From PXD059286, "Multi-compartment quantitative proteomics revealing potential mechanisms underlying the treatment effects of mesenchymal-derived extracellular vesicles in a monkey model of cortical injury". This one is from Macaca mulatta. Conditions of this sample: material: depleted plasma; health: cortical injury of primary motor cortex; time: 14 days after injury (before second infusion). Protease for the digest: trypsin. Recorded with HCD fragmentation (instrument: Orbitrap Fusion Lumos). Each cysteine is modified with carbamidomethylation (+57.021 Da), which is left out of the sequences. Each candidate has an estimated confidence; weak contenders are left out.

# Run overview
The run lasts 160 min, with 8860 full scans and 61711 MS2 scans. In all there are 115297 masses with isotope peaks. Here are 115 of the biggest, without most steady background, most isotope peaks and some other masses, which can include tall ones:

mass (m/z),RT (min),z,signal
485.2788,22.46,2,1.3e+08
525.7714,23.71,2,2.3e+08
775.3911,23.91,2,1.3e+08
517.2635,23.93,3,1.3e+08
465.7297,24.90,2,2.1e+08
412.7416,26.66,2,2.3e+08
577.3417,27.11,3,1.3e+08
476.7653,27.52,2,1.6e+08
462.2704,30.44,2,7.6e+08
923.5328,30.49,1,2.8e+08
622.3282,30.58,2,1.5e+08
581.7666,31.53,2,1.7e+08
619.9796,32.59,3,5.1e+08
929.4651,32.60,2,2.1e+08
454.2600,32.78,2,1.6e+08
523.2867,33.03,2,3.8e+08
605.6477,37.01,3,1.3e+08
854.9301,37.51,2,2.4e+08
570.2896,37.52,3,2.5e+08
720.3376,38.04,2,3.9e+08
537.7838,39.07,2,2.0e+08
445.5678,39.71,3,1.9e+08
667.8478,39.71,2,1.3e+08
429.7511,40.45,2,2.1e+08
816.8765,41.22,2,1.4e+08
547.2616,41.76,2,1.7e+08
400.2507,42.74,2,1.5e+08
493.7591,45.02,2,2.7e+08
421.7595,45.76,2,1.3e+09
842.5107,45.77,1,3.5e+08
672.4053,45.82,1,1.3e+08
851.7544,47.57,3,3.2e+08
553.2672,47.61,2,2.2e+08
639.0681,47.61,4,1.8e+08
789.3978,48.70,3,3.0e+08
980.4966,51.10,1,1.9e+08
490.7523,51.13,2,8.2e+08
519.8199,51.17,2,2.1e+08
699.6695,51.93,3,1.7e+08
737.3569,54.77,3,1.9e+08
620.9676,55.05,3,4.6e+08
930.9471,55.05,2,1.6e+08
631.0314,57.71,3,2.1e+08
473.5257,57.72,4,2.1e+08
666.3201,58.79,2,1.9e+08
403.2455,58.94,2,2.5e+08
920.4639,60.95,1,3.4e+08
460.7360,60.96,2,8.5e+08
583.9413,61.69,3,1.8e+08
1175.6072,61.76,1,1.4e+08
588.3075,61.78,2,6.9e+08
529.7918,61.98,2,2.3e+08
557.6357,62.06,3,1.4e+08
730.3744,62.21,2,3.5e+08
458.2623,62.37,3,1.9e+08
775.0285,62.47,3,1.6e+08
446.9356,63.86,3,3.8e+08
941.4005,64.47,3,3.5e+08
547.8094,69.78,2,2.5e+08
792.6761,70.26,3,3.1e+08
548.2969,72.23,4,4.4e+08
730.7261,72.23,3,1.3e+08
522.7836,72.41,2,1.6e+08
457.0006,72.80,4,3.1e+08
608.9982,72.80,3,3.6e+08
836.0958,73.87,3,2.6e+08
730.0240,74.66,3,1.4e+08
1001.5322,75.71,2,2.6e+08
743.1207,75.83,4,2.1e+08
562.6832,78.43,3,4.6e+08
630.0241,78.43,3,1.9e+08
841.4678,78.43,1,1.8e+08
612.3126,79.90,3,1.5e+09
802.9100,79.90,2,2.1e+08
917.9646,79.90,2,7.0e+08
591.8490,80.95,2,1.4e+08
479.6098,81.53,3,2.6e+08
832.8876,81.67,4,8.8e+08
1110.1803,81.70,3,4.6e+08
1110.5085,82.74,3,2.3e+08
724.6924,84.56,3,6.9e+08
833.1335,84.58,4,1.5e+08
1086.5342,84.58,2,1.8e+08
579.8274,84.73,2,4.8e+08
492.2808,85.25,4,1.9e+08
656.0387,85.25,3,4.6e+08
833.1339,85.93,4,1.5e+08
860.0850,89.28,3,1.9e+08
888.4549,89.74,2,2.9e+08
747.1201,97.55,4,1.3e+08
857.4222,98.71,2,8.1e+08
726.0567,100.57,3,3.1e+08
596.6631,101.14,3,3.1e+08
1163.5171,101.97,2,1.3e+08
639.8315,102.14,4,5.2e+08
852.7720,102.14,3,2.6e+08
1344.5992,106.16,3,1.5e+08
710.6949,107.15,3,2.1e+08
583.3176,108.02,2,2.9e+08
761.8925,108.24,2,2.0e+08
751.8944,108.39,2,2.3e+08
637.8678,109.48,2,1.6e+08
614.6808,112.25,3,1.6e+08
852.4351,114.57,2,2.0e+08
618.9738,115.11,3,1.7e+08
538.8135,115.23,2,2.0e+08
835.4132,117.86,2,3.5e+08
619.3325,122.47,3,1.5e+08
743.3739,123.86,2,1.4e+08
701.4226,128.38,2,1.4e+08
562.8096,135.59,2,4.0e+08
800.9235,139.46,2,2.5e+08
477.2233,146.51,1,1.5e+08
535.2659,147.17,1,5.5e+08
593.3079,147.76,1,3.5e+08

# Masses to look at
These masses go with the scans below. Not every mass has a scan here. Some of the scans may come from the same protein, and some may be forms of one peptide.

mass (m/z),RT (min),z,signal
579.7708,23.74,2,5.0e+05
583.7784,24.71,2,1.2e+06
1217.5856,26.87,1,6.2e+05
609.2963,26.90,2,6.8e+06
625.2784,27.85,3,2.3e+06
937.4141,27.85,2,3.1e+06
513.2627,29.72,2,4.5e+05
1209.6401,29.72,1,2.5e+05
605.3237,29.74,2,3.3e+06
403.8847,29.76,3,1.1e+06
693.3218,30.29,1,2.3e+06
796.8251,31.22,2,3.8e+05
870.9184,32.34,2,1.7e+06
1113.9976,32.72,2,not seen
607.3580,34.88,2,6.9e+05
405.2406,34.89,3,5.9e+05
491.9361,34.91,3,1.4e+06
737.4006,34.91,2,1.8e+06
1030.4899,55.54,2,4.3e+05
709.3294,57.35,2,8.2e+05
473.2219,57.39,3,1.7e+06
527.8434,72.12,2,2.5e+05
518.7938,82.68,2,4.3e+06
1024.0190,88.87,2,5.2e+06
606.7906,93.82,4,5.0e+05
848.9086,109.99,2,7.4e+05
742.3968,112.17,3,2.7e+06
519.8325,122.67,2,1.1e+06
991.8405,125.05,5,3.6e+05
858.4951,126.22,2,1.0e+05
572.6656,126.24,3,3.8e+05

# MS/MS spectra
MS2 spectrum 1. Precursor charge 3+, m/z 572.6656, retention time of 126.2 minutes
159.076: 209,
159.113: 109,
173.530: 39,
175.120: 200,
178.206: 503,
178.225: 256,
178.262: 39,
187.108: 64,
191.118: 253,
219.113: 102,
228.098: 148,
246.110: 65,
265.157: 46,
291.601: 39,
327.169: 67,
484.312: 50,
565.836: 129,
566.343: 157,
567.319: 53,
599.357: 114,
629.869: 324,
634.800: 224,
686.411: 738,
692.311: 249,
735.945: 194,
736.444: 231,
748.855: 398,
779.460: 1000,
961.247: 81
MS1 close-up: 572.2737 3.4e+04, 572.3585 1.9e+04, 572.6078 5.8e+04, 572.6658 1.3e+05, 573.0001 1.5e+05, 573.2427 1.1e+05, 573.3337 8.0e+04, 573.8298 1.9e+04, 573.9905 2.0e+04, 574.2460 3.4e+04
Candidate: SASVLQYLRVPLVDR 0.99
Protein: Coagulation factor IX (F9, F7G6J5)
Ion assignments: y13++ (779.460); y11++ (686.411); y10++ (629.869); y12++ isotope (736.444); b2+ (159.076); y1+ (175.120); y12++ (735.945); y9++ isotope (566.343); b3-H2O+ (228.098); y9++ (565.836); y5+ (599.357); int(SV-CO) (159.113); b4-H2O+ (327.169); b3+ (246.110); int(SV) (187.108); y8++ (484.312)

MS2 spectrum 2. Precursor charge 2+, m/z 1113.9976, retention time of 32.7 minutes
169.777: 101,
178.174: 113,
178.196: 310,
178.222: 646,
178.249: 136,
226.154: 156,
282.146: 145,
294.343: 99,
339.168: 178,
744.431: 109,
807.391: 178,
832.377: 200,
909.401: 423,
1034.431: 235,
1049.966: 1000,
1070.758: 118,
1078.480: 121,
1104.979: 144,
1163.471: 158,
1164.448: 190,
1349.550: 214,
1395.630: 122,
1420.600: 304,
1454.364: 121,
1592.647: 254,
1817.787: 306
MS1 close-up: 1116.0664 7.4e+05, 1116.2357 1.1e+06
Candidate: AGP[+15.9949]PAPKGDAWESDQCNTGPR 0.35 / AGPP[+15.9949]APKGDAWESDQCNTGPR 0.35
Protein: Ficolin 2 (LOC100427524, A0A5F8AQE9), if the peptide is right
Ion assignments (best match): y19++ (1049.966); y16++ (909.401); y16+ (1817.787); y12+ (1420.600); y14+ (1592.647); y9+ (1034.431); y11+ (1349.550); y7+ (832.377); b4+ (339.168); b9+ (807.391); y10+ (1163.471); int(PK) (226.154); int(P[+15.9949]PA) (282.146); p-H2O++ (1104.979); b14+ (1395.630); y20++ (1078.480)

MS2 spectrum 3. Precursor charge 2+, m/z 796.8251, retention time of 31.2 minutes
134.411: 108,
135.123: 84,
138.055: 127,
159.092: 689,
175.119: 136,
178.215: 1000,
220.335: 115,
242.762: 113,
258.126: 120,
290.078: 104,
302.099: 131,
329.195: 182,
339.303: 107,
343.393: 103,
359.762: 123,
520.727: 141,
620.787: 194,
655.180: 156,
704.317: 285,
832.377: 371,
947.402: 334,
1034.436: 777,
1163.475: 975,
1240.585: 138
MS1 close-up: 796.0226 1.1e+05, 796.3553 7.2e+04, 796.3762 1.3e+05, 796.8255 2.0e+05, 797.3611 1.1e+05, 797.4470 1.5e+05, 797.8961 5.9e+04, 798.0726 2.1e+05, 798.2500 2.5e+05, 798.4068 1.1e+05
Candidate: GDAWESDQCNTGPR 0.99
Protein: Ficolin 2 (LOC100427524, A0A5F8AQE9)
Ion assignments: y10+ (1163.475); y9+ (1034.436); imm. W (159.092); y7+ (832.377); y8+ (947.402); y6+ (704.317); y3+ (329.195); y1+ (175.119); int(AW) (258.126)

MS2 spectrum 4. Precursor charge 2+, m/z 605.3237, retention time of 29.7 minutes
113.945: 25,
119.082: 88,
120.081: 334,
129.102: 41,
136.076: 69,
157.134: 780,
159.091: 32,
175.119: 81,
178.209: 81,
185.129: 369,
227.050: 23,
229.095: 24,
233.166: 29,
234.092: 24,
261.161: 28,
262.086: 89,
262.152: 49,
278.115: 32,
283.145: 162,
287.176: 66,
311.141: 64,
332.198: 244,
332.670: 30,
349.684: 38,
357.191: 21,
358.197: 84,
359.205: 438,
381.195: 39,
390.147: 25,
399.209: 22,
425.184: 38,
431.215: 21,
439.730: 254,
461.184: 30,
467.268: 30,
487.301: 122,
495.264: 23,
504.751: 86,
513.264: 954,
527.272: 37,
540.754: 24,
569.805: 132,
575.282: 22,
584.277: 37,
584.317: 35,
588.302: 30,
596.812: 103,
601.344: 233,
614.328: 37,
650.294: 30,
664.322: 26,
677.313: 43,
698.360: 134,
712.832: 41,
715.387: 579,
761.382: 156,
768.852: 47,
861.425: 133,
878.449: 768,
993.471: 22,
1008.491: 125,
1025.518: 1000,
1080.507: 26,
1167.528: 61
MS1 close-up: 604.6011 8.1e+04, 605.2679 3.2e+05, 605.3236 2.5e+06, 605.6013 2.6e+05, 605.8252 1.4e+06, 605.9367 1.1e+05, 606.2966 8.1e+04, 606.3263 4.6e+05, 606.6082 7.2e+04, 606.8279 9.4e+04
Candidate: AIFYNNKPSR 0.99
Protein: Cystatin fetuin-B-type domain-containing protein (EGK_11810, G7MJ29)
Ion assignments: y8+ (1025.518); y8++ (513.264); a2+ (157.134); y7+ (878.449); y6+ (715.387); y3+ (359.205); b2+ (185.129); imm. F (120.081); y7++ (439.730); b3+ (332.198); y5+ (601.344); int(FY-CO) (283.145); y6-NH3+ (698.360); y7-NH3+ (861.425); y9++ (569.805); y8-NH3+ (1008.491); y4+ (487.301); p-NH3++ (596.812); y8-NH3++ (504.751); y6++ (358.197); y1+ (175.119); imm. Y (136.076); int(FY) (311.141); y2+ (262.152); int(FYN) (425.184); y6-NH3++ (349.684); y5-NH3+ (584.317); int(YN) (278.115); a4+ (467.268); int(IF-CO) (233.166); int(IF) (261.161); int(NN) (229.095); b4+ (495.264); y7-NH3++ (431.215); int(NNK) (357.191)
Probably co-isolated: TCQAWSSMTPHQHSR (3+, m/z 605.27): b2+ (262.086); b3+ (390.147); y3+ (399.209); b4+ (461.184); y4+ (527.272); y6+ (761.382); y8+ (993.471); y9+ (1080.507)

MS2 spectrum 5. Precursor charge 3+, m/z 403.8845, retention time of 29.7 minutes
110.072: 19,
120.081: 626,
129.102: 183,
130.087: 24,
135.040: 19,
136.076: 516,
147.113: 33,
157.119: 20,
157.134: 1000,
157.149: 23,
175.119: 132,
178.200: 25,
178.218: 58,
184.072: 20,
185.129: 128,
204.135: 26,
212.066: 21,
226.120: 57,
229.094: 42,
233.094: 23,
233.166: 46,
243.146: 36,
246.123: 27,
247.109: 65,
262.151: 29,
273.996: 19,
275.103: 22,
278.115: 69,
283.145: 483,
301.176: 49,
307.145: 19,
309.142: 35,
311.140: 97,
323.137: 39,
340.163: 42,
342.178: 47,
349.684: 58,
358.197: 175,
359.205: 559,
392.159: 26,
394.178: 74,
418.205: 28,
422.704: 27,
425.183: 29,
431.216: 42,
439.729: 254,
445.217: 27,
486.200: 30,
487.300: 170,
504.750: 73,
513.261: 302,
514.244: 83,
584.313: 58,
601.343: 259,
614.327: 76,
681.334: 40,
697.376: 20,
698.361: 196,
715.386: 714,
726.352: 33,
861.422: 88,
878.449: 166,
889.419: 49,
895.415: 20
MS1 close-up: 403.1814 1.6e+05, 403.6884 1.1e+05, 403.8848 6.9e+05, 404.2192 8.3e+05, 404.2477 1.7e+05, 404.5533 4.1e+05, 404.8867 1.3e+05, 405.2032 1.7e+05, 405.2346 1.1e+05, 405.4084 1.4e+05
Same neutral mass as scan 4, in a different charge state and at about the same time. The peaks in common include scan 4's y3+, y4+, y5+, y6+, y6++, y7+, y7++ and y8++.
Candidate: AIFYNNKPSR 0.99
Protein: Cystatin fetuin-B-type domain-containing protein (EGK_11810, G7MJ29)
Ion assignments: a2+ (157.134); y6+ (715.386); imm. F (120.081); y3+ (359.205); imm. Y (136.076); int(FY-CO) (283.145); y8++ (513.261); y5+ (601.343); y7++ (439.729); y6-NH3+ (698.361); y6++ (358.197); y4+ (487.300); y7+ (878.449); y1+ (175.119); b2+ (185.129); int(FY) (311.140); y7-NH3+ (861.422); y8-NH3++ (504.750); int(YN) (278.115); y6-NH3++ (349.684); y5-NH3+ (584.313); y5++ (301.176); y3-NH3+ (342.178); y7-NH3++ (431.216); int(NN) (229.094); int(NK) (243.146); int(FYN) (425.183); y2+ (262.151); int(YNN) (392.159); y6-H2O+ (697.376)

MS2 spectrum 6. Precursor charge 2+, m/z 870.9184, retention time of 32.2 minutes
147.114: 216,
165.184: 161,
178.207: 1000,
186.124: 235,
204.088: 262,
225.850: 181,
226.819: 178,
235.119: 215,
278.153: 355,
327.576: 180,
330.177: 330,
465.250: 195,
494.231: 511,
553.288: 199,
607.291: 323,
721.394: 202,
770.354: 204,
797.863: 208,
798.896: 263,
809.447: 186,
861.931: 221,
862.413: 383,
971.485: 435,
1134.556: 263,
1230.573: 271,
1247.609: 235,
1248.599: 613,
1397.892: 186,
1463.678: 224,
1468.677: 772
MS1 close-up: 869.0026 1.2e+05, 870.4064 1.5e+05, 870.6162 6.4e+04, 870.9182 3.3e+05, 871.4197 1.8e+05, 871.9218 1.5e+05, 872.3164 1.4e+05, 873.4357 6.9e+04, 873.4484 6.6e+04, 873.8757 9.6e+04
Candidate: SGKGYNYSYKVSEMK 0.99
Protein: Ficolin 2 (LOC100427524, A0A5F8AQE9)
Ion assignments: y12+ (1468.677); y10+ (1248.599); y4+ (494.231); y8+ (971.485); p-NH3++ (862.413); y2+ (278.153); b4+ (330.177); b6+ (607.291); b11-NH3+ (1230.573); y9+ (1134.556); y13++ (798.896); b11+ (1247.609); int(GK) (186.124); b13+ (1463.678); y1+ (147.114); b14++ (797.863); b7+ (770.354); y6+ (721.394)

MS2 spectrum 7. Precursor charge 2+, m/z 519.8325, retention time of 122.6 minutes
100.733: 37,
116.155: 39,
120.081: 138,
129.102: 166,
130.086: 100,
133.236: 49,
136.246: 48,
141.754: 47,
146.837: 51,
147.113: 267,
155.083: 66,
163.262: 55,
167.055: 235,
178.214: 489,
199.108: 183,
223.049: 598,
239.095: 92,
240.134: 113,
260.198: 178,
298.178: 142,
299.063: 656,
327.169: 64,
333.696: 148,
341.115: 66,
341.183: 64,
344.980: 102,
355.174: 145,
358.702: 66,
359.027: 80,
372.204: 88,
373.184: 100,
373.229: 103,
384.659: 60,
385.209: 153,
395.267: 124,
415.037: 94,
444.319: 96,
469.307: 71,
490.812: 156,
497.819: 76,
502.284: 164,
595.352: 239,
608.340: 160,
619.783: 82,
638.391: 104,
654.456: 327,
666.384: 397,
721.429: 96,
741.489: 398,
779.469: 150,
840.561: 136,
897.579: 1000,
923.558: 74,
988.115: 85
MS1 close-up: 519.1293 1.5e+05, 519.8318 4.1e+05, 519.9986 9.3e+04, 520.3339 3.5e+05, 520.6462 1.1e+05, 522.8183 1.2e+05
Candidate: LPSLSPLAIK 0.85 / LPSSLPLAIK 0.05
Protein: Small G protein signaling modulator 1 (SGSM1, F7G6K5)
Ion assignments (best match): y7+ (741.489); y1+ (147.113); b6+ (595.352); y2+ (260.198); y1-H2O+ (129.102); b8+ (779.469); b3+ (298.178); y1-NH3+ (130.086); y4+ (444.319)

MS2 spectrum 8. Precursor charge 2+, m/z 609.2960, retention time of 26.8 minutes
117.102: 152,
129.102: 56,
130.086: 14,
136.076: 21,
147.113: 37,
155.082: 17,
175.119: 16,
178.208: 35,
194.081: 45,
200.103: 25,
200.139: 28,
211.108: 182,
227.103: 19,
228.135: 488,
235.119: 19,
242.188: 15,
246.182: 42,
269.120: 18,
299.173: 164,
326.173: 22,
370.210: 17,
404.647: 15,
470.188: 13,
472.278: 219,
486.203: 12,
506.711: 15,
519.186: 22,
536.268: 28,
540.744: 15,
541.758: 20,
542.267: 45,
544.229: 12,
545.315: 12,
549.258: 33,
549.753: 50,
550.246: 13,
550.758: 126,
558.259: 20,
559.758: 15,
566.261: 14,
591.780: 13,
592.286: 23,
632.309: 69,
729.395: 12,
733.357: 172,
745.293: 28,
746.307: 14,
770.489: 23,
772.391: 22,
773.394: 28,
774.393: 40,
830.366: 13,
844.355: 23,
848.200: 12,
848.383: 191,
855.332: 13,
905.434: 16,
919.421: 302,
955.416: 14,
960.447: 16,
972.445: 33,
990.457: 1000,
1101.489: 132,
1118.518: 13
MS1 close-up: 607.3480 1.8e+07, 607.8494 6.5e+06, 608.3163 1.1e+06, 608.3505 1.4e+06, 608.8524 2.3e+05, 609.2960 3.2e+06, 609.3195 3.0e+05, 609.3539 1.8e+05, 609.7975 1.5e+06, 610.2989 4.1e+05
Candidate: VQAADTCPEVK 0.99
Protein: a variant or close relative of Ficolin 2 (LOC100427524, A0A5F8AQE9)
Ion assignments: y9+ (990.457); b2+ (228.135); y8+ (919.421); y4+ (472.278); y7+ (848.383); b2-NH3+ (211.108); y6+ (733.357); b3+ (299.173); y10-NH3+ (1101.489); y10-H2O++ (550.758); y5+ (632.309); y1-H2O+ (129.102); y2+ (246.182); y1+ (147.113); y9-H2O+ (972.445); a2+ (200.139); int(QA) (200.103); int(PEV) (326.173); int(PE) (227.103); b4+ (370.210); y10++ (559.758); y1-NH3+ (130.086); y10+ (1118.518); y7-H2O+ (830.366); int(CPEV) (486.203)

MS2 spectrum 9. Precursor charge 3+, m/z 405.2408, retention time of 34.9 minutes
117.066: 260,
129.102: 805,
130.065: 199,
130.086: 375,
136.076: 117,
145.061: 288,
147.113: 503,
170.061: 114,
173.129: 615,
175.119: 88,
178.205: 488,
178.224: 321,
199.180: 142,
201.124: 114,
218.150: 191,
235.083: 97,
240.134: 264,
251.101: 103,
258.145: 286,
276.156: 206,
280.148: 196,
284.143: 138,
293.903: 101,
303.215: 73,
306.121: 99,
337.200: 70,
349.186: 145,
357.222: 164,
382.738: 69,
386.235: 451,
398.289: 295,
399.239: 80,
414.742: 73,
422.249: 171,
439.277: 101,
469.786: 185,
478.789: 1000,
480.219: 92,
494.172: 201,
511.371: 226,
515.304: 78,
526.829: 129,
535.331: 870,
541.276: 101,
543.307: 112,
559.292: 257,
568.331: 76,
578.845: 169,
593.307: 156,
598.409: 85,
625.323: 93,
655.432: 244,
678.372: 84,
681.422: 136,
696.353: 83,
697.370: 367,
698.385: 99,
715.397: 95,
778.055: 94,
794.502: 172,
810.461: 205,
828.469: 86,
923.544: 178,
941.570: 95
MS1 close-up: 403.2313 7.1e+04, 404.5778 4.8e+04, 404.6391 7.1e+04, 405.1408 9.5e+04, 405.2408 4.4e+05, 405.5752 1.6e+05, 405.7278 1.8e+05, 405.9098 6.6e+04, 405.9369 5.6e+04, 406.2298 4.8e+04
Candidate: GSLIRKPWEK 0.99
Protein: Cystatin fetuin-B-type domain-containing protein (EGK_11810, G7MJ29)
Ion assignments: y7++ (478.789); y8++ (535.331); y1-H2O+ (129.102); int(SL-CO) (173.129); y1+ (147.113); y9+++ (386.235); y1-NH3+ (130.086); int(IRK) (398.289); b2+ (145.061); b3+ (258.145); b3-H2O+ (240.134); a2+ (117.066); y4+ (559.292); b6+ (655.432); int(LIRK) (511.371); y2+ (276.156); y4++ (280.148); b8++ (469.786); y6++ (422.249); y9++ (578.845); y8+++ (357.222); int(SL) (201.124); y4-H2O+ (541.276); p-H2O+++ (399.239)

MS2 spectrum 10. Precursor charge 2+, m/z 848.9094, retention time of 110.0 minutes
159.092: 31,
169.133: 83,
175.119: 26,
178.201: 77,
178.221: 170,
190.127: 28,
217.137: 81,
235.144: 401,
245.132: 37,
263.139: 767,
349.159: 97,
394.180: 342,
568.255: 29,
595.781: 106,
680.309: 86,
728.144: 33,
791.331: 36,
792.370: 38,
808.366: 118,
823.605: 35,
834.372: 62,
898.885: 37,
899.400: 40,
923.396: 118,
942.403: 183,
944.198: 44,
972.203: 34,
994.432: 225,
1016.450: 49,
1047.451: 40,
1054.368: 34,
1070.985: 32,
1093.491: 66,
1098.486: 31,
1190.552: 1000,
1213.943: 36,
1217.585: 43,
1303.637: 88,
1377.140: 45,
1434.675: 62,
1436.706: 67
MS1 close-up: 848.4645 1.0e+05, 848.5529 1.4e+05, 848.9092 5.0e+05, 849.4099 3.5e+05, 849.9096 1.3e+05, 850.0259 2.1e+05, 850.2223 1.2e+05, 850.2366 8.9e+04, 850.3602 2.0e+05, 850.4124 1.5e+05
Candidate: unassigned

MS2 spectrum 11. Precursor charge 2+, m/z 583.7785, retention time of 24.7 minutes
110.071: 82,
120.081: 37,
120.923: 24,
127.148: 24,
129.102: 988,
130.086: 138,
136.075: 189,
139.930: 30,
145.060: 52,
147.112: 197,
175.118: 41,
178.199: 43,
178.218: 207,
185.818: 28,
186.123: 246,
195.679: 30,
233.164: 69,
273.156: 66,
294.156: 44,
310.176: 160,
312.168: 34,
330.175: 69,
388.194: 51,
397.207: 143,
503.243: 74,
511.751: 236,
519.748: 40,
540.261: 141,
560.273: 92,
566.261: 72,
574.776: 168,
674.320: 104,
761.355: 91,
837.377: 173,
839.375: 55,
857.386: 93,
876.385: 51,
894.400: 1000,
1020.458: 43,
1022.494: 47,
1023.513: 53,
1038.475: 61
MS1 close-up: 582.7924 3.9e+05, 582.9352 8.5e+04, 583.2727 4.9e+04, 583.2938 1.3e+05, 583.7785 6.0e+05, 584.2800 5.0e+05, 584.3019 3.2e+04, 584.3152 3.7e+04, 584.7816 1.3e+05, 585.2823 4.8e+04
Against scan 6, this peptide measures about 574.28 Da lighter. The peaks in common include that scan's b4+ and y1+. Moved by the same mass, divided by the ion's charge: scan 6's y8+ to 397.207 (y3+ here), y9+ to 560.273 (y4+ here), y10+ to 674.320 (y5+ here), y12+ to 894.400 (y7+ here), y13++ to 511.751 (y8++ here).
Candidate: SGKGYNYSYK 0.99
Protein: Ficolin 2 (LOC100427524, A0A5F8AQE9)
Ion assignments: y7+ (894.400); y1-H2O+ (129.102); int(GK) (186.123); y8++ (511.751); y1+ (147.112); imm. Y (136.075); y6+ (837.377); p-H2O++ (574.776); y2+ (310.176); y3+ (397.207); y9++ (540.261); y1-NH3+ (130.086); y5+ (674.320); b8+ (857.386); y4+ (560.273); y8-NH3++ (503.243); b4+ (330.175); b3+ (273.156); b8-H2O+ (839.375); b2+ (145.060); y7-H2O+ (876.385); y8+ (1022.494); b4-H2O+ (312.168)

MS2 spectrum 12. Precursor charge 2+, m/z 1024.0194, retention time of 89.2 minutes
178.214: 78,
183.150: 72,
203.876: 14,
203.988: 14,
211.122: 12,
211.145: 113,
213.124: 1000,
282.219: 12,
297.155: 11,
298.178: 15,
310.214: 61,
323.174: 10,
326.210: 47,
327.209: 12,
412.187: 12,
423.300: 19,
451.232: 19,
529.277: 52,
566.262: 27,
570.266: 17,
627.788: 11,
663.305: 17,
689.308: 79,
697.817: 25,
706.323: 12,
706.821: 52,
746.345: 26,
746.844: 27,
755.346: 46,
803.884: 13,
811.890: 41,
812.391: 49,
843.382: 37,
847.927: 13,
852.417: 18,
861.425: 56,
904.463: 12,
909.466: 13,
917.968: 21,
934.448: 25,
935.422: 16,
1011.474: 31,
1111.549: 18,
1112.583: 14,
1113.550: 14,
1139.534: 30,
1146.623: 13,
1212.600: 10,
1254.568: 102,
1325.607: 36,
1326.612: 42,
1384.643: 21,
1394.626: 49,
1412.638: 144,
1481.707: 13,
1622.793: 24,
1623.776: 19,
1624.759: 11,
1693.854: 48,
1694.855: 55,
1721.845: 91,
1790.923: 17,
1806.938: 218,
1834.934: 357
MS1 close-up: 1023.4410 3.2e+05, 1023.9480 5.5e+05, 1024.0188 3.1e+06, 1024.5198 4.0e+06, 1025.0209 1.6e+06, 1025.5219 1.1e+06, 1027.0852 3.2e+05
Candidate: ARTAECPGPAQDASPLVLPP 0.99
Protein: Cystatin fetuin-B-type domain-containing protein (EGK_11810, G7MJ29)
Ion assignments: y2+ (213.124); b18+ (1834.934); a18+ (1806.938); b14+ (1412.638); int(PL) (211.145); b12+ (1254.568); b17+ (1721.845); b6+ (689.308); int(PL-CO) (183.150); int(PLV) (310.214); b17++ (861.425); a17+ isotope (1694.855); b5+ (529.277); b14++ (706.821); b16++ isotope (812.391); b14-H2O+ (1394.626); a17+ (1693.854); y3+ (326.210); b15++ (755.346); b13+ isotope (1326.612); b16++ (811.890); b8+ (843.382); b13+ (1325.607); b10+ (1011.474); b11+ (1139.534); b15-NH3++ (746.844); int(PGPAQD) (566.262); b15-H2O++ (746.345); b14-H2O++ (697.817); b16+ (1622.793); a14+ (1384.643); b18++ (917.968); int(PLVL) (423.300); int(PGPAQ) (451.232); a11+ (1111.549); b17-H2O++ (852.417); b11++ (570.266); b13++ (663.305); int(SPL) (298.178); b18-NH3++ (909.466); b2-NH3+ (211.122); int(PAQD) (412.187); b12++ (627.788); int(PGPA) (323.174)

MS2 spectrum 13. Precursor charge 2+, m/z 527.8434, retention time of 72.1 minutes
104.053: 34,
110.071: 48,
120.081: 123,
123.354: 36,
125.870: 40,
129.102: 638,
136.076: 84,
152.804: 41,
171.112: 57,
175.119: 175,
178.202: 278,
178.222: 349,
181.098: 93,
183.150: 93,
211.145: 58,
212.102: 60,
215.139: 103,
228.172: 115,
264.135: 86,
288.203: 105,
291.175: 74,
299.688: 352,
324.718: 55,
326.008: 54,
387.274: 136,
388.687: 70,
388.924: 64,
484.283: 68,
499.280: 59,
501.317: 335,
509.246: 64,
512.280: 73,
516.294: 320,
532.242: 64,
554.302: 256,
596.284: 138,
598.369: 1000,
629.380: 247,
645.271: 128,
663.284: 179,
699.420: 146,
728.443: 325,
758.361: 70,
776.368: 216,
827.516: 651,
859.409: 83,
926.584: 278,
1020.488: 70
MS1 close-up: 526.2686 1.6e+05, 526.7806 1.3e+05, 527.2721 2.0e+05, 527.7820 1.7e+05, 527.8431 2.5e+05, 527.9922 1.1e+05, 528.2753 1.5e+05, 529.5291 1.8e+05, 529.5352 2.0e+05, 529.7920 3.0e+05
Candidate: KVVVLPFPR 0.99
Protein: Cystatin fetuin-B-type domain-containing protein (EGK_11810, G7MJ29)
Ion assignments: y7+ (827.516); y6+ (728.443); y4+ (516.294); y8+ (926.584); y5+ (629.380); y1+ (175.119); imm. F (120.081); b2+ (228.172); b2-NH3+ (211.145)

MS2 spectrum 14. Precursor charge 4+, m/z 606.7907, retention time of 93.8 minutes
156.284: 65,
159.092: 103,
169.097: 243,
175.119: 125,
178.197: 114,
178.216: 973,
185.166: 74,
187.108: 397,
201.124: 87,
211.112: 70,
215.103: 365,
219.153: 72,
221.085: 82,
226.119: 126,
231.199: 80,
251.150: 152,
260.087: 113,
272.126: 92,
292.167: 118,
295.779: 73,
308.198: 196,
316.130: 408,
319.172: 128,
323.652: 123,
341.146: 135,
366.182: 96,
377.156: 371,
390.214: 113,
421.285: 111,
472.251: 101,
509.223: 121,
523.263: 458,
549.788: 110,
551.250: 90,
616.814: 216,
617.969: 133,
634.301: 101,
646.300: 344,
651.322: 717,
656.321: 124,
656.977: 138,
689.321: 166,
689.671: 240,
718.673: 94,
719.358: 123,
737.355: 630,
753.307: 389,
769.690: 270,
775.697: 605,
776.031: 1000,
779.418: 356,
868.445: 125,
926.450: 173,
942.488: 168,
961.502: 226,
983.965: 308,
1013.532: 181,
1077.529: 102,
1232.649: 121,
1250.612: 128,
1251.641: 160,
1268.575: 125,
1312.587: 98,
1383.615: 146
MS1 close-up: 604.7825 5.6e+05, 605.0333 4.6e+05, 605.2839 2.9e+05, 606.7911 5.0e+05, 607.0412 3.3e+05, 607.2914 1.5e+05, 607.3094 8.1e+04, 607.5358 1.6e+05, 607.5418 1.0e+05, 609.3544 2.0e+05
Candidate: VDGSVDFYRDWAAYKQGFGSR 0.99
Protein: Ficolin 2 (LOC100427524, A0A5F8AQE9)
Ion assignments: y20+++ isotope (776.031); y6+ (651.322); y19+++ (737.355); y20+++ (775.697); y5+ (523.263); a2+ (187.108); b2+ (215.103); y7+ (779.418); y16++ (983.965); y9+ (1013.532); y15++ (926.450); y8+ (942.488); b4-H2O+ (341.146); y15+++ (617.969); y3+ (319.172); y1+ (175.119); y16+++ (656.321); int(YK) (292.167); int(DGS) (260.087); y7++ (390.214); imm. W (159.092); y6-NH3+ (634.301); b3+ (272.126)

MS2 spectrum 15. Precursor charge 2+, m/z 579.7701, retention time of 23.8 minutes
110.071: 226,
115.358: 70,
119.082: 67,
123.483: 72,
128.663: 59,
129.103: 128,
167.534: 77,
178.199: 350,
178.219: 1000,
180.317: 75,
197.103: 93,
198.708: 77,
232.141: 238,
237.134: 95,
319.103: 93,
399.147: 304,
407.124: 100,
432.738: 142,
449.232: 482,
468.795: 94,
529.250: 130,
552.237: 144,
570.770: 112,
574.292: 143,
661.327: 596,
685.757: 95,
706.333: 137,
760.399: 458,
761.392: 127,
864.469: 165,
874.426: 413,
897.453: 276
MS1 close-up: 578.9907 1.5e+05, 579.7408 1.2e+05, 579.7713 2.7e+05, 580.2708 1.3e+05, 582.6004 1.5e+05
Candidate: TCHVSNLN[+0.9840]GR 0.85 / TCHVSN[+0.9840]LNGR 0.10
Protein: Ficolin 2 (LOC100427524, A0A5F8AQE9)
Ion assignments (best match): y6+ (661.327); y8++ (449.232); y7+ (760.399); b3+ (399.147); y8+ (897.453); y2+ (232.141); imm. H (110.071); y5+ (574.292); y9++ (529.250); p-H2O++ (570.770); int(HV) (237.134)

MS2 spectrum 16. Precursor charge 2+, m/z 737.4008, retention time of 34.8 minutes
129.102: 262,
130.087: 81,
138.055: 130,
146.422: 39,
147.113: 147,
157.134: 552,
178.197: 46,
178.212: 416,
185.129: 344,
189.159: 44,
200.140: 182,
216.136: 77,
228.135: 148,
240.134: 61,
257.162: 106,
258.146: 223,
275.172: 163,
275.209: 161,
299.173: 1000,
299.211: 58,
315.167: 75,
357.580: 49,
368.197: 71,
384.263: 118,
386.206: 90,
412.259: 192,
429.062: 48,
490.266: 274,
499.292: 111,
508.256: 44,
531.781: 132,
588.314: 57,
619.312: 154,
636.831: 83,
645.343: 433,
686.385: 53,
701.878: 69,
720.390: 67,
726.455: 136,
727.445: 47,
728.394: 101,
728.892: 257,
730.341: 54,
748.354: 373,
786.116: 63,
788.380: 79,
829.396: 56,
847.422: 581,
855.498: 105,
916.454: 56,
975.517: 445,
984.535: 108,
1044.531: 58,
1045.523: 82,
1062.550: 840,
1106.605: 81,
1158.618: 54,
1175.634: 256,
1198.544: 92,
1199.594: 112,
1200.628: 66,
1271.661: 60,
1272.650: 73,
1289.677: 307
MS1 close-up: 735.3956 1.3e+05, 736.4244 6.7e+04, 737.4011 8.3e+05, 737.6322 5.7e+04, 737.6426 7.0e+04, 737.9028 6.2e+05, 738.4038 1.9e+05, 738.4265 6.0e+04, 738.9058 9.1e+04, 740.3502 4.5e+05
Candidate: AINLSKVEESQQK 0.99
Protein: Cystatin fetuin-B-type domain-containing protein (EGK_11810, G7MJ29)
Ion assignments: b3+ (299.173); y9+ (1062.550); y7+ (847.422); a2+ (157.134); y8+ (975.517); y11++ (645.343); y6+ (748.354); b2+ (185.129); y11+ (1289.677); y4+ (490.266); y1-H2O+ (129.102); p-NH3++ (728.892); y10+ (1175.634); y2-NH3+ (258.146); b4+ (412.259); int(IN-CO) (200.140); y2+ (275.172); y5+ (619.312); int(IN) (228.135); y1+ (147.113); b7+ (726.455); y9++ (531.781); a4+ (384.263); b5+ (499.292); b9+ (984.535); y2-H2O+ (257.162); b8+ (855.498); p-H2O++ (728.394); y3-NH3+ (386.206); y11-NH3++ (636.831); y9-NH3+ (1045.523); y1-NH3+ (130.087); int(SK) (216.136); int(NLS) (315.167); y11-NH3+ (1272.650); y12++ (701.878); y11-H2O+ (1271.661); y9-H2O+ (1044.531); y10++ (588.314); y7-H2O+ (829.396); y6-H2O+ (730.341); y10-NH3+ (1158.618)

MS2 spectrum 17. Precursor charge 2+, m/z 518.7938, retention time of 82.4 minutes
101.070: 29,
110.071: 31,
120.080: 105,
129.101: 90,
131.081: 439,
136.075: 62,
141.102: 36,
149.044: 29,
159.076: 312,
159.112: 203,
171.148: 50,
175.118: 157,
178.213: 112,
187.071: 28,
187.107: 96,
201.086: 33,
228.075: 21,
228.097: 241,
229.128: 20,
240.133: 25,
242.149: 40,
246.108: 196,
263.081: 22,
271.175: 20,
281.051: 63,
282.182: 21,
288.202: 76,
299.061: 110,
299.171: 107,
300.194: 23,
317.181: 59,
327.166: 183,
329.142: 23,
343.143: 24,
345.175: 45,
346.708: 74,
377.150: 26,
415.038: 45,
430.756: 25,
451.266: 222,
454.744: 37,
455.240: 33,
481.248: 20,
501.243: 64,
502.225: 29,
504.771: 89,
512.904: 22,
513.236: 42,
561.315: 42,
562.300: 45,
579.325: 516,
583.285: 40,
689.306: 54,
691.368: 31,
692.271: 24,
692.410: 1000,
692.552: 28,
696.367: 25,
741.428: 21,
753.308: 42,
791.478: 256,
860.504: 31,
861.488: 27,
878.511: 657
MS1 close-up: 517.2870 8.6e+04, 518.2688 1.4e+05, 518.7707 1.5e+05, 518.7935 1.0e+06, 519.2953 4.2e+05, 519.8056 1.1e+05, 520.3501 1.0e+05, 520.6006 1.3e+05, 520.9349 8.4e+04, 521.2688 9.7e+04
Relative to scan 1, the neutral mass is about 679.40 Da lighter. Shared peaks include scan 1's b2+, b3+ and y1+. Shifted by that mass, divided by the ion's charge: that scan's y11++ to 346.708 (y5++ here).
Candidate: SASVLQYLR 0.99
Protein: Coagulation factor IX (F9, F7G6J5)
Ion assignments: y5+ (692.410); y7+ (878.511); y4+ (579.325); a2+ (131.081); b2+ (159.076); y6+ (791.478); b3-H2O+ (228.097); y3+ (451.266); int(SV-CO) (159.112); b3+ (246.108); b4-H2O+ (327.166); y1+ (175.118); int(SV) (187.107); y2+ (288.202); y5++ (346.708); imm. Y (136.075); a4+ (317.181); y4-NH3+ (562.300); b4+ (345.175); y4-H2O+ (561.315); int(LQ) (242.149); y7-H2O+ (860.504); imm. Q (101.070); y7-NH3+ (861.488); y7-H2O++ (430.756); int(SVL) (300.194); int(SVL-H2O) (282.182); y2-NH3+ (271.175)

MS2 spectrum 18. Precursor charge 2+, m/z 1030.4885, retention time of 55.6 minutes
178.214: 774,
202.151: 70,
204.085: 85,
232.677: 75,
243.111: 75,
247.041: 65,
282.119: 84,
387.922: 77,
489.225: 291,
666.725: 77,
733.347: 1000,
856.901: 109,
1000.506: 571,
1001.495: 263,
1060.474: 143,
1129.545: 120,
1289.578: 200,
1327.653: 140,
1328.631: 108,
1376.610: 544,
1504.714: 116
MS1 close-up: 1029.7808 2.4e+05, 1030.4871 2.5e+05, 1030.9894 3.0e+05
Candidate: LAENQKSCEPAVPFPCGR 0.90
Protein: Coagulation factor IX (F9, F7G6J5)
Ion assignments: y6+ (733.347); y9+ (1000.506); y12+ (1376.610); y4+ (489.225); y11+ (1289.578); b9+ (1060.474); y10+ (1129.545); y13+ (1504.714); int(NQ) (243.111)

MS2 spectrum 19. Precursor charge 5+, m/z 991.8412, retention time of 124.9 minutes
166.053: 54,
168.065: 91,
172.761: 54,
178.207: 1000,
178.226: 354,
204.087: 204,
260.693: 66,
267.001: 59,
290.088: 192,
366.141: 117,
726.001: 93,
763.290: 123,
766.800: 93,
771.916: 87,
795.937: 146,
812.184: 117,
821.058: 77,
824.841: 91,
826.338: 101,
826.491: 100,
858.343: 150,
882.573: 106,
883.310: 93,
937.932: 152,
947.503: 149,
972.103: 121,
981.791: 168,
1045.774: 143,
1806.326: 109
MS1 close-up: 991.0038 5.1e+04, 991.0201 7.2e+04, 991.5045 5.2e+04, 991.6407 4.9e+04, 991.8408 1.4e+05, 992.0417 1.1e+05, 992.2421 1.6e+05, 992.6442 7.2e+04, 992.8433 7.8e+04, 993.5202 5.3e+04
Candidate: unknown

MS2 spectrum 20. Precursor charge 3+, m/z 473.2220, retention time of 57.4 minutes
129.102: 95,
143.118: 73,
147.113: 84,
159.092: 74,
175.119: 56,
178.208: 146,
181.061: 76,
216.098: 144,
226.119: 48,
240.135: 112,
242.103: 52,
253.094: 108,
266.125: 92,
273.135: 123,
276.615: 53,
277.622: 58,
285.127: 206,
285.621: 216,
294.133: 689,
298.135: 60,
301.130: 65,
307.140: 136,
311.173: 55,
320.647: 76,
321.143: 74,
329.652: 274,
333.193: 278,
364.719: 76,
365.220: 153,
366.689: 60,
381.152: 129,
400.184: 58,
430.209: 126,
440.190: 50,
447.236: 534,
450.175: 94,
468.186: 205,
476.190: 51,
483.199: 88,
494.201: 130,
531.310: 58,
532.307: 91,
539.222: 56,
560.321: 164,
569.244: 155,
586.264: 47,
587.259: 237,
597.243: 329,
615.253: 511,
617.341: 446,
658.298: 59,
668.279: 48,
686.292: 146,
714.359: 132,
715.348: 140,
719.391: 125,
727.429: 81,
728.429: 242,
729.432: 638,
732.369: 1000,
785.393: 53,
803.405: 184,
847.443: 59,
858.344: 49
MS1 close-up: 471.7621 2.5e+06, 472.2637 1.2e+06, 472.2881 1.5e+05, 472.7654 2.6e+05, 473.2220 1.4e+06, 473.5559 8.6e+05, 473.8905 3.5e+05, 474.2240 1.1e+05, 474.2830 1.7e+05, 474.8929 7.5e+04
Candidate: GAHDSFAN[+0.9840]GINWK 0.99
Protein: Ficolin 2 (LOC100427524, A0A5F8AQE9)
Ion assignments: y6+ (732.369); y3+ (447.236); b6+ (615.253); y5+ (617.341); b6-H2O+ (597.243); y2+ (333.193); a6+ (587.259); b5+ (468.186); y7+ (803.405); y4+ (560.321); b7+ (686.292); y6-NH3+ (715.348); b4+ (381.152); y3-NH3+ (430.209); int(NW-CO) (273.135); int(HD) (253.094); y1-H2O+ (129.102); b5-H2O+ (450.175); b3+ (266.125); y1+ (147.113); imm. W (159.092); int(NW) (301.130); y6++ (366.689); a7+ (658.298); int(N[+0.9840]GIN) (400.184); a5+ (440.190); b9+ (858.344); b7-H2O+ (668.279)

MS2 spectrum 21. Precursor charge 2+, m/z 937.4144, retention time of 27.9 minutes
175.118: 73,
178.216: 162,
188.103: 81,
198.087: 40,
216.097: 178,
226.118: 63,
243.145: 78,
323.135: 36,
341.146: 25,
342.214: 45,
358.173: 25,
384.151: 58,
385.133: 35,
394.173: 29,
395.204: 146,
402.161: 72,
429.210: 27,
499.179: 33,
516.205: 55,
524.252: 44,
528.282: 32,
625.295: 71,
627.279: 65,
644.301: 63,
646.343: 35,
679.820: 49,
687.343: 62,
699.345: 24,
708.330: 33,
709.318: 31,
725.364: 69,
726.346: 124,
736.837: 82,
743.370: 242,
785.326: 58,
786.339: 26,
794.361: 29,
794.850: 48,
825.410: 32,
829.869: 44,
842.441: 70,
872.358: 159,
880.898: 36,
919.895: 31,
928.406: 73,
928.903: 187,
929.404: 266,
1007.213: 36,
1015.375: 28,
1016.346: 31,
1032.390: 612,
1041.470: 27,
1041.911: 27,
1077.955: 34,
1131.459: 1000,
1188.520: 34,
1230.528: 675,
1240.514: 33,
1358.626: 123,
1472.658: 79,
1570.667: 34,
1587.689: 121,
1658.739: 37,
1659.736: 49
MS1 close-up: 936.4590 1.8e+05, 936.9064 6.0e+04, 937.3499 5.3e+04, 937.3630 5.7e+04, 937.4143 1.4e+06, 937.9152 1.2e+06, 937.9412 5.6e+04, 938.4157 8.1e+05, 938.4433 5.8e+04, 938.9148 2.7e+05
Candidate: NTADNKVVCSCTEGYR 0.99
Protein: Coagulation factor IX (F9, F7G6J5)
Ion assignments: y9+ (1131.459); y10+ (1230.528); y8+ (1032.390); p-NH3++ isotope (929.404); b7+ (743.370); p-NH3++ (928.903); b2+ (216.097); y7+ (872.358); y3+ (395.204); b7-NH3+ (726.346); y11+ (1358.626); y13+ (1587.689); y12++ (736.837); a2+ (188.103); y12+ (1472.658); int(NK) (243.145); y1+ (175.118); p-H2O++ (928.406); b4+ (402.161); y5+ (625.295); b8+ (842.441); b7-H2O+ (725.364); b6-NH3+ (627.279); b6+ (644.301); y6+ (785.326); b4-H2O+ (384.151); b5+ (516.205); y14+ isotope (1659.736); y11++ (679.820); int(NKV) (342.214); y4+ (524.252); y14++ (829.869); b2-H2O+ (198.087); y14+ (1658.739); b4-NH3+ (385.133); y13-NH3+ (1570.667); b5-NH3+ (499.179); b8-NH3+ (825.410); y8-NH3+ (1015.375); int(ADNK) (429.210); int(DNK) (358.173)

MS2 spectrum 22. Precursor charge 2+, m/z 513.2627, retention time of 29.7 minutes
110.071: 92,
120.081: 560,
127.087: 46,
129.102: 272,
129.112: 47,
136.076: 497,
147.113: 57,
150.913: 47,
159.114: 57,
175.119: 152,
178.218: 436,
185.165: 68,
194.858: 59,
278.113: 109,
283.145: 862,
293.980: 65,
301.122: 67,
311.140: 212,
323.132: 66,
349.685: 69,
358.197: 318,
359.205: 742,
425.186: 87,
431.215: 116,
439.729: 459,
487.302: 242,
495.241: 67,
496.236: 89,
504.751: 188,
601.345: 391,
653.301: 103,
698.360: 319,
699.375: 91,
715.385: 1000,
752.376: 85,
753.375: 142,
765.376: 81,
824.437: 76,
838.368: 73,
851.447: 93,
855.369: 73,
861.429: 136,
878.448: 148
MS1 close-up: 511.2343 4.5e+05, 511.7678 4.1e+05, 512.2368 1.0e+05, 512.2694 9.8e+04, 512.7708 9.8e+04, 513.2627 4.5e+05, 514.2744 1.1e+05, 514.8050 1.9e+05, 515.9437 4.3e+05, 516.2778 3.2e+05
Compared with scan 5, this peptide measures about 184.12 Da lighter. The peaks in common include that scan's y1+, y3+, y4+, y5+, y6+, y6++, y7+ and y7++.
Candidate: FYNNKPSR 0.99
Protein: Cystatin fetuin-B-type domain-containing protein (EGK_11810, G7MJ29)
Ion assignments: y6+ (715.385); a2+ (283.145); y3+ (359.205); imm. F (120.081); imm. Y (136.076); y7++ (439.729); y5+ (601.345); y6-NH3+ (698.360); y6++ (358.197); y4+ (487.302); b2+ (311.140); p-NH3++ (504.751); y1+ (175.119); y7+ (878.448); y7-NH3+ (861.429); y7-NH3++ (431.215); int(YN) (278.113); b3+ (425.186); y6-NH3++ (349.685)

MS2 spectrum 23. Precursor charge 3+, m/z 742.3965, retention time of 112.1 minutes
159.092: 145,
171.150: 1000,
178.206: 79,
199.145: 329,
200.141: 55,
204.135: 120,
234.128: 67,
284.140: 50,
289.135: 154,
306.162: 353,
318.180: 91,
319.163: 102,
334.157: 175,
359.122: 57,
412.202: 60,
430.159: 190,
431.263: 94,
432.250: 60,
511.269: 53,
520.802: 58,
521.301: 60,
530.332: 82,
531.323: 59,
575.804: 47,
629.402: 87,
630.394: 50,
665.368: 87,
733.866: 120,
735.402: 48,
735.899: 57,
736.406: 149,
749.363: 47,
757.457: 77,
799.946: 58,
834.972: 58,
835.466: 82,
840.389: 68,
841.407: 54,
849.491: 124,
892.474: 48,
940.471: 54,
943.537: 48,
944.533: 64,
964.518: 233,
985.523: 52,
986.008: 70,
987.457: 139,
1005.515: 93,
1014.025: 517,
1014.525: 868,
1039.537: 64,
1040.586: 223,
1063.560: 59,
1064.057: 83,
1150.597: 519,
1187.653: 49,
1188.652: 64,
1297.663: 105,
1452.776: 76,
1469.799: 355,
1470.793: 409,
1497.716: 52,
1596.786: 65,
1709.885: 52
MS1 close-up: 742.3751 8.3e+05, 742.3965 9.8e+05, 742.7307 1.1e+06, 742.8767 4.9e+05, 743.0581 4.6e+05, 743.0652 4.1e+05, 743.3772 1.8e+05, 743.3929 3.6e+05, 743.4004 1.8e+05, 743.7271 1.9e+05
Candidate: VVGGEDAKPGQFPWQVVLNGK 0.99
Protein: Coagulation factor IX (F9, F7G6J5)
Ion assignments: a2+ (171.150); y19++ isotope (1014.525); y19++ (1014.025); y13+ isotope (1470.793); y13+ (1469.799); b2+ (199.145); y9+ (1040.586); imm. W (159.092); y2+ (204.135); y4+ (431.263); y19-NH3++ (1005.515); y3+ (318.180); y6+ (629.402); y20++ isotope (1064.057); y5+ (530.332); y15++ isotope (835.466); y7+ (757.457); y13-NH3+ (1452.776); b15+ (1596.786); y10+ isotope (1188.652); y9++ isotope (521.301); int(PWQ) (412.202); y20++ (1063.560); y15++ (834.972); y9++ (520.802); y13++ isotope (735.899); int(GGED) (359.122); int(AK) (200.141); int(PWQV) (511.269); y18++ (985.523); int(PW) (284.140); y10+ (1187.653); y16++ (892.474); y13++ (735.402); y8+ (943.537)

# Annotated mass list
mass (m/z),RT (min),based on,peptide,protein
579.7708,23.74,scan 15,TCHVSNLN[+0.9840]GR (site uncertain),Ficolin 2 (A0A5F8AQE9)
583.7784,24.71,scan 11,SGKGYNYSYK,Ficolin 2 (A0A5F8AQE9)
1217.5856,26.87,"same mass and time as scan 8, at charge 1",VQAADTCPEVK,a variant or close relative of Ficolin 2 (A0A5F8AQE9)
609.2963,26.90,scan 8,VQAADTCPEVK,a variant or close relative of Ficolin 2 (A0A5F8AQE9)
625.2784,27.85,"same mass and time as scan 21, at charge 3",NTADNKVVCSCTEGYR,Coagulation factor IX (F7G6J5)
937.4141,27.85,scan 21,NTADNKVVCSCTEGYR,Coagulation factor IX (F7G6J5)
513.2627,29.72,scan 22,FYNNKPSR,Cystatin fetuin-B-type domain-containing protein (G7MJ29)
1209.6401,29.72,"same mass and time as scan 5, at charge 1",AIFYNNKPSR,Cystatin fetuin-B-type domain-containing protein (G7MJ29)
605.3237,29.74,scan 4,AIFYNNKPSR,Cystatin fetuin-B-type domain-containing protein (G7MJ29)
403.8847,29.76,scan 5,AIFYNNKPSR,Cystatin fetuin-B-type domain-containing protein (G7MJ29)
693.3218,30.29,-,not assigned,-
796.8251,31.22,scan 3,GDAWESDQCNTGPR,Ficolin 2 (A0A5F8AQE9)
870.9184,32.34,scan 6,SGKGYNYSYKVSEMK,Ficolin 2 (A0A5F8AQE9)
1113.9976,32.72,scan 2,AGP[+15.9949]PAPKGDAWESDQCNTGPR (only a guess),"Ficolin 2 (A0A5F8AQE9), if the peptide is right"
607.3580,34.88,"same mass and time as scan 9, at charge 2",GSLIRKPWEK,Cystatin fetuin-B-type domain-containing protein (G7MJ29)
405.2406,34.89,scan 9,GSLIRKPWEK,Cystatin fetuin-B-type domain-containing protein (G7MJ29)
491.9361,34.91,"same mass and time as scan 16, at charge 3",AINLSKVEESQQK,Cystatin fetuin-B-type domain-containing protein (G7MJ29)
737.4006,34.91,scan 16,AINLSKVEESQQK,Cystatin fetuin-B-type domain-containing protein (G7MJ29)
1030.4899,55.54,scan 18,LAENQKSCEPAVPFPCGR,Coagulation factor IX (F7G6J5)
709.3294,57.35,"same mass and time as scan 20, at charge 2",GAHDSFAN[+0.9840]GINWK,Ficolin 2 (A0A5F8AQE9)
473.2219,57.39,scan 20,GAHDSFAN[+0.9840]GINWK,Ficolin 2 (A0A5F8AQE9)
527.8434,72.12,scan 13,KVVVLPFPR,Cystatin fetuin-B-type domain-containing protein (G7MJ29)
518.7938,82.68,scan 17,SASVLQYLR,Coagulation factor IX (F7G6J5)
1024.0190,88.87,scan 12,ARTAECPGPAQDASPLVLPP,Cystatin fetuin-B-type domain-containing protein (G7MJ29)
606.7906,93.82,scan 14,VDGSVDFYRDWAAYKQGFGSR,Ficolin 2 (A0A5F8AQE9)
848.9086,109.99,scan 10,not assigned,-
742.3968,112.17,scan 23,VVGGEDAKPGQFPWQVVLNGK,Coagulation factor IX (F7G6J5)
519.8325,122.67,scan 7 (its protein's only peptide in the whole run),LPSLSPLAIK,SGSM1 (rests on one peptide)
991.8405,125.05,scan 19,not assigned,-
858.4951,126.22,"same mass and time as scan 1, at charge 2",SASVLQYLRVPLVDR,Coagulation factor IX (F7G6J5)
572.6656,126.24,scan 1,SASVLQYLRVPLVDR,Coagulation factor IX (F7G6J5)

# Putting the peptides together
- Scans 1, 17, 18, 21 and 23: 5 peptides of Coagulation factor IX (F9, F7G6J5). These scans cover residues 147-180, 227-247 and 365-379 of its 461 residues.
- Scans 3, 6, 8, 11, 14, 15 and 20: 7 peptides of Ficolin 2 (LOC100427524, A0A5F8AQE9) or of its close relatives. Scan 2 may belong here too.
- Scans 4, 5, 9, 12, 13, 16 and 22: 6 peptides of Cystatin fetuin-B-type domain-containing protein (EGK_11810, G7MJ29). These scans cover residues 119-128, 239-248, 275-287, 352-360 and 363-382 of its 382 residues.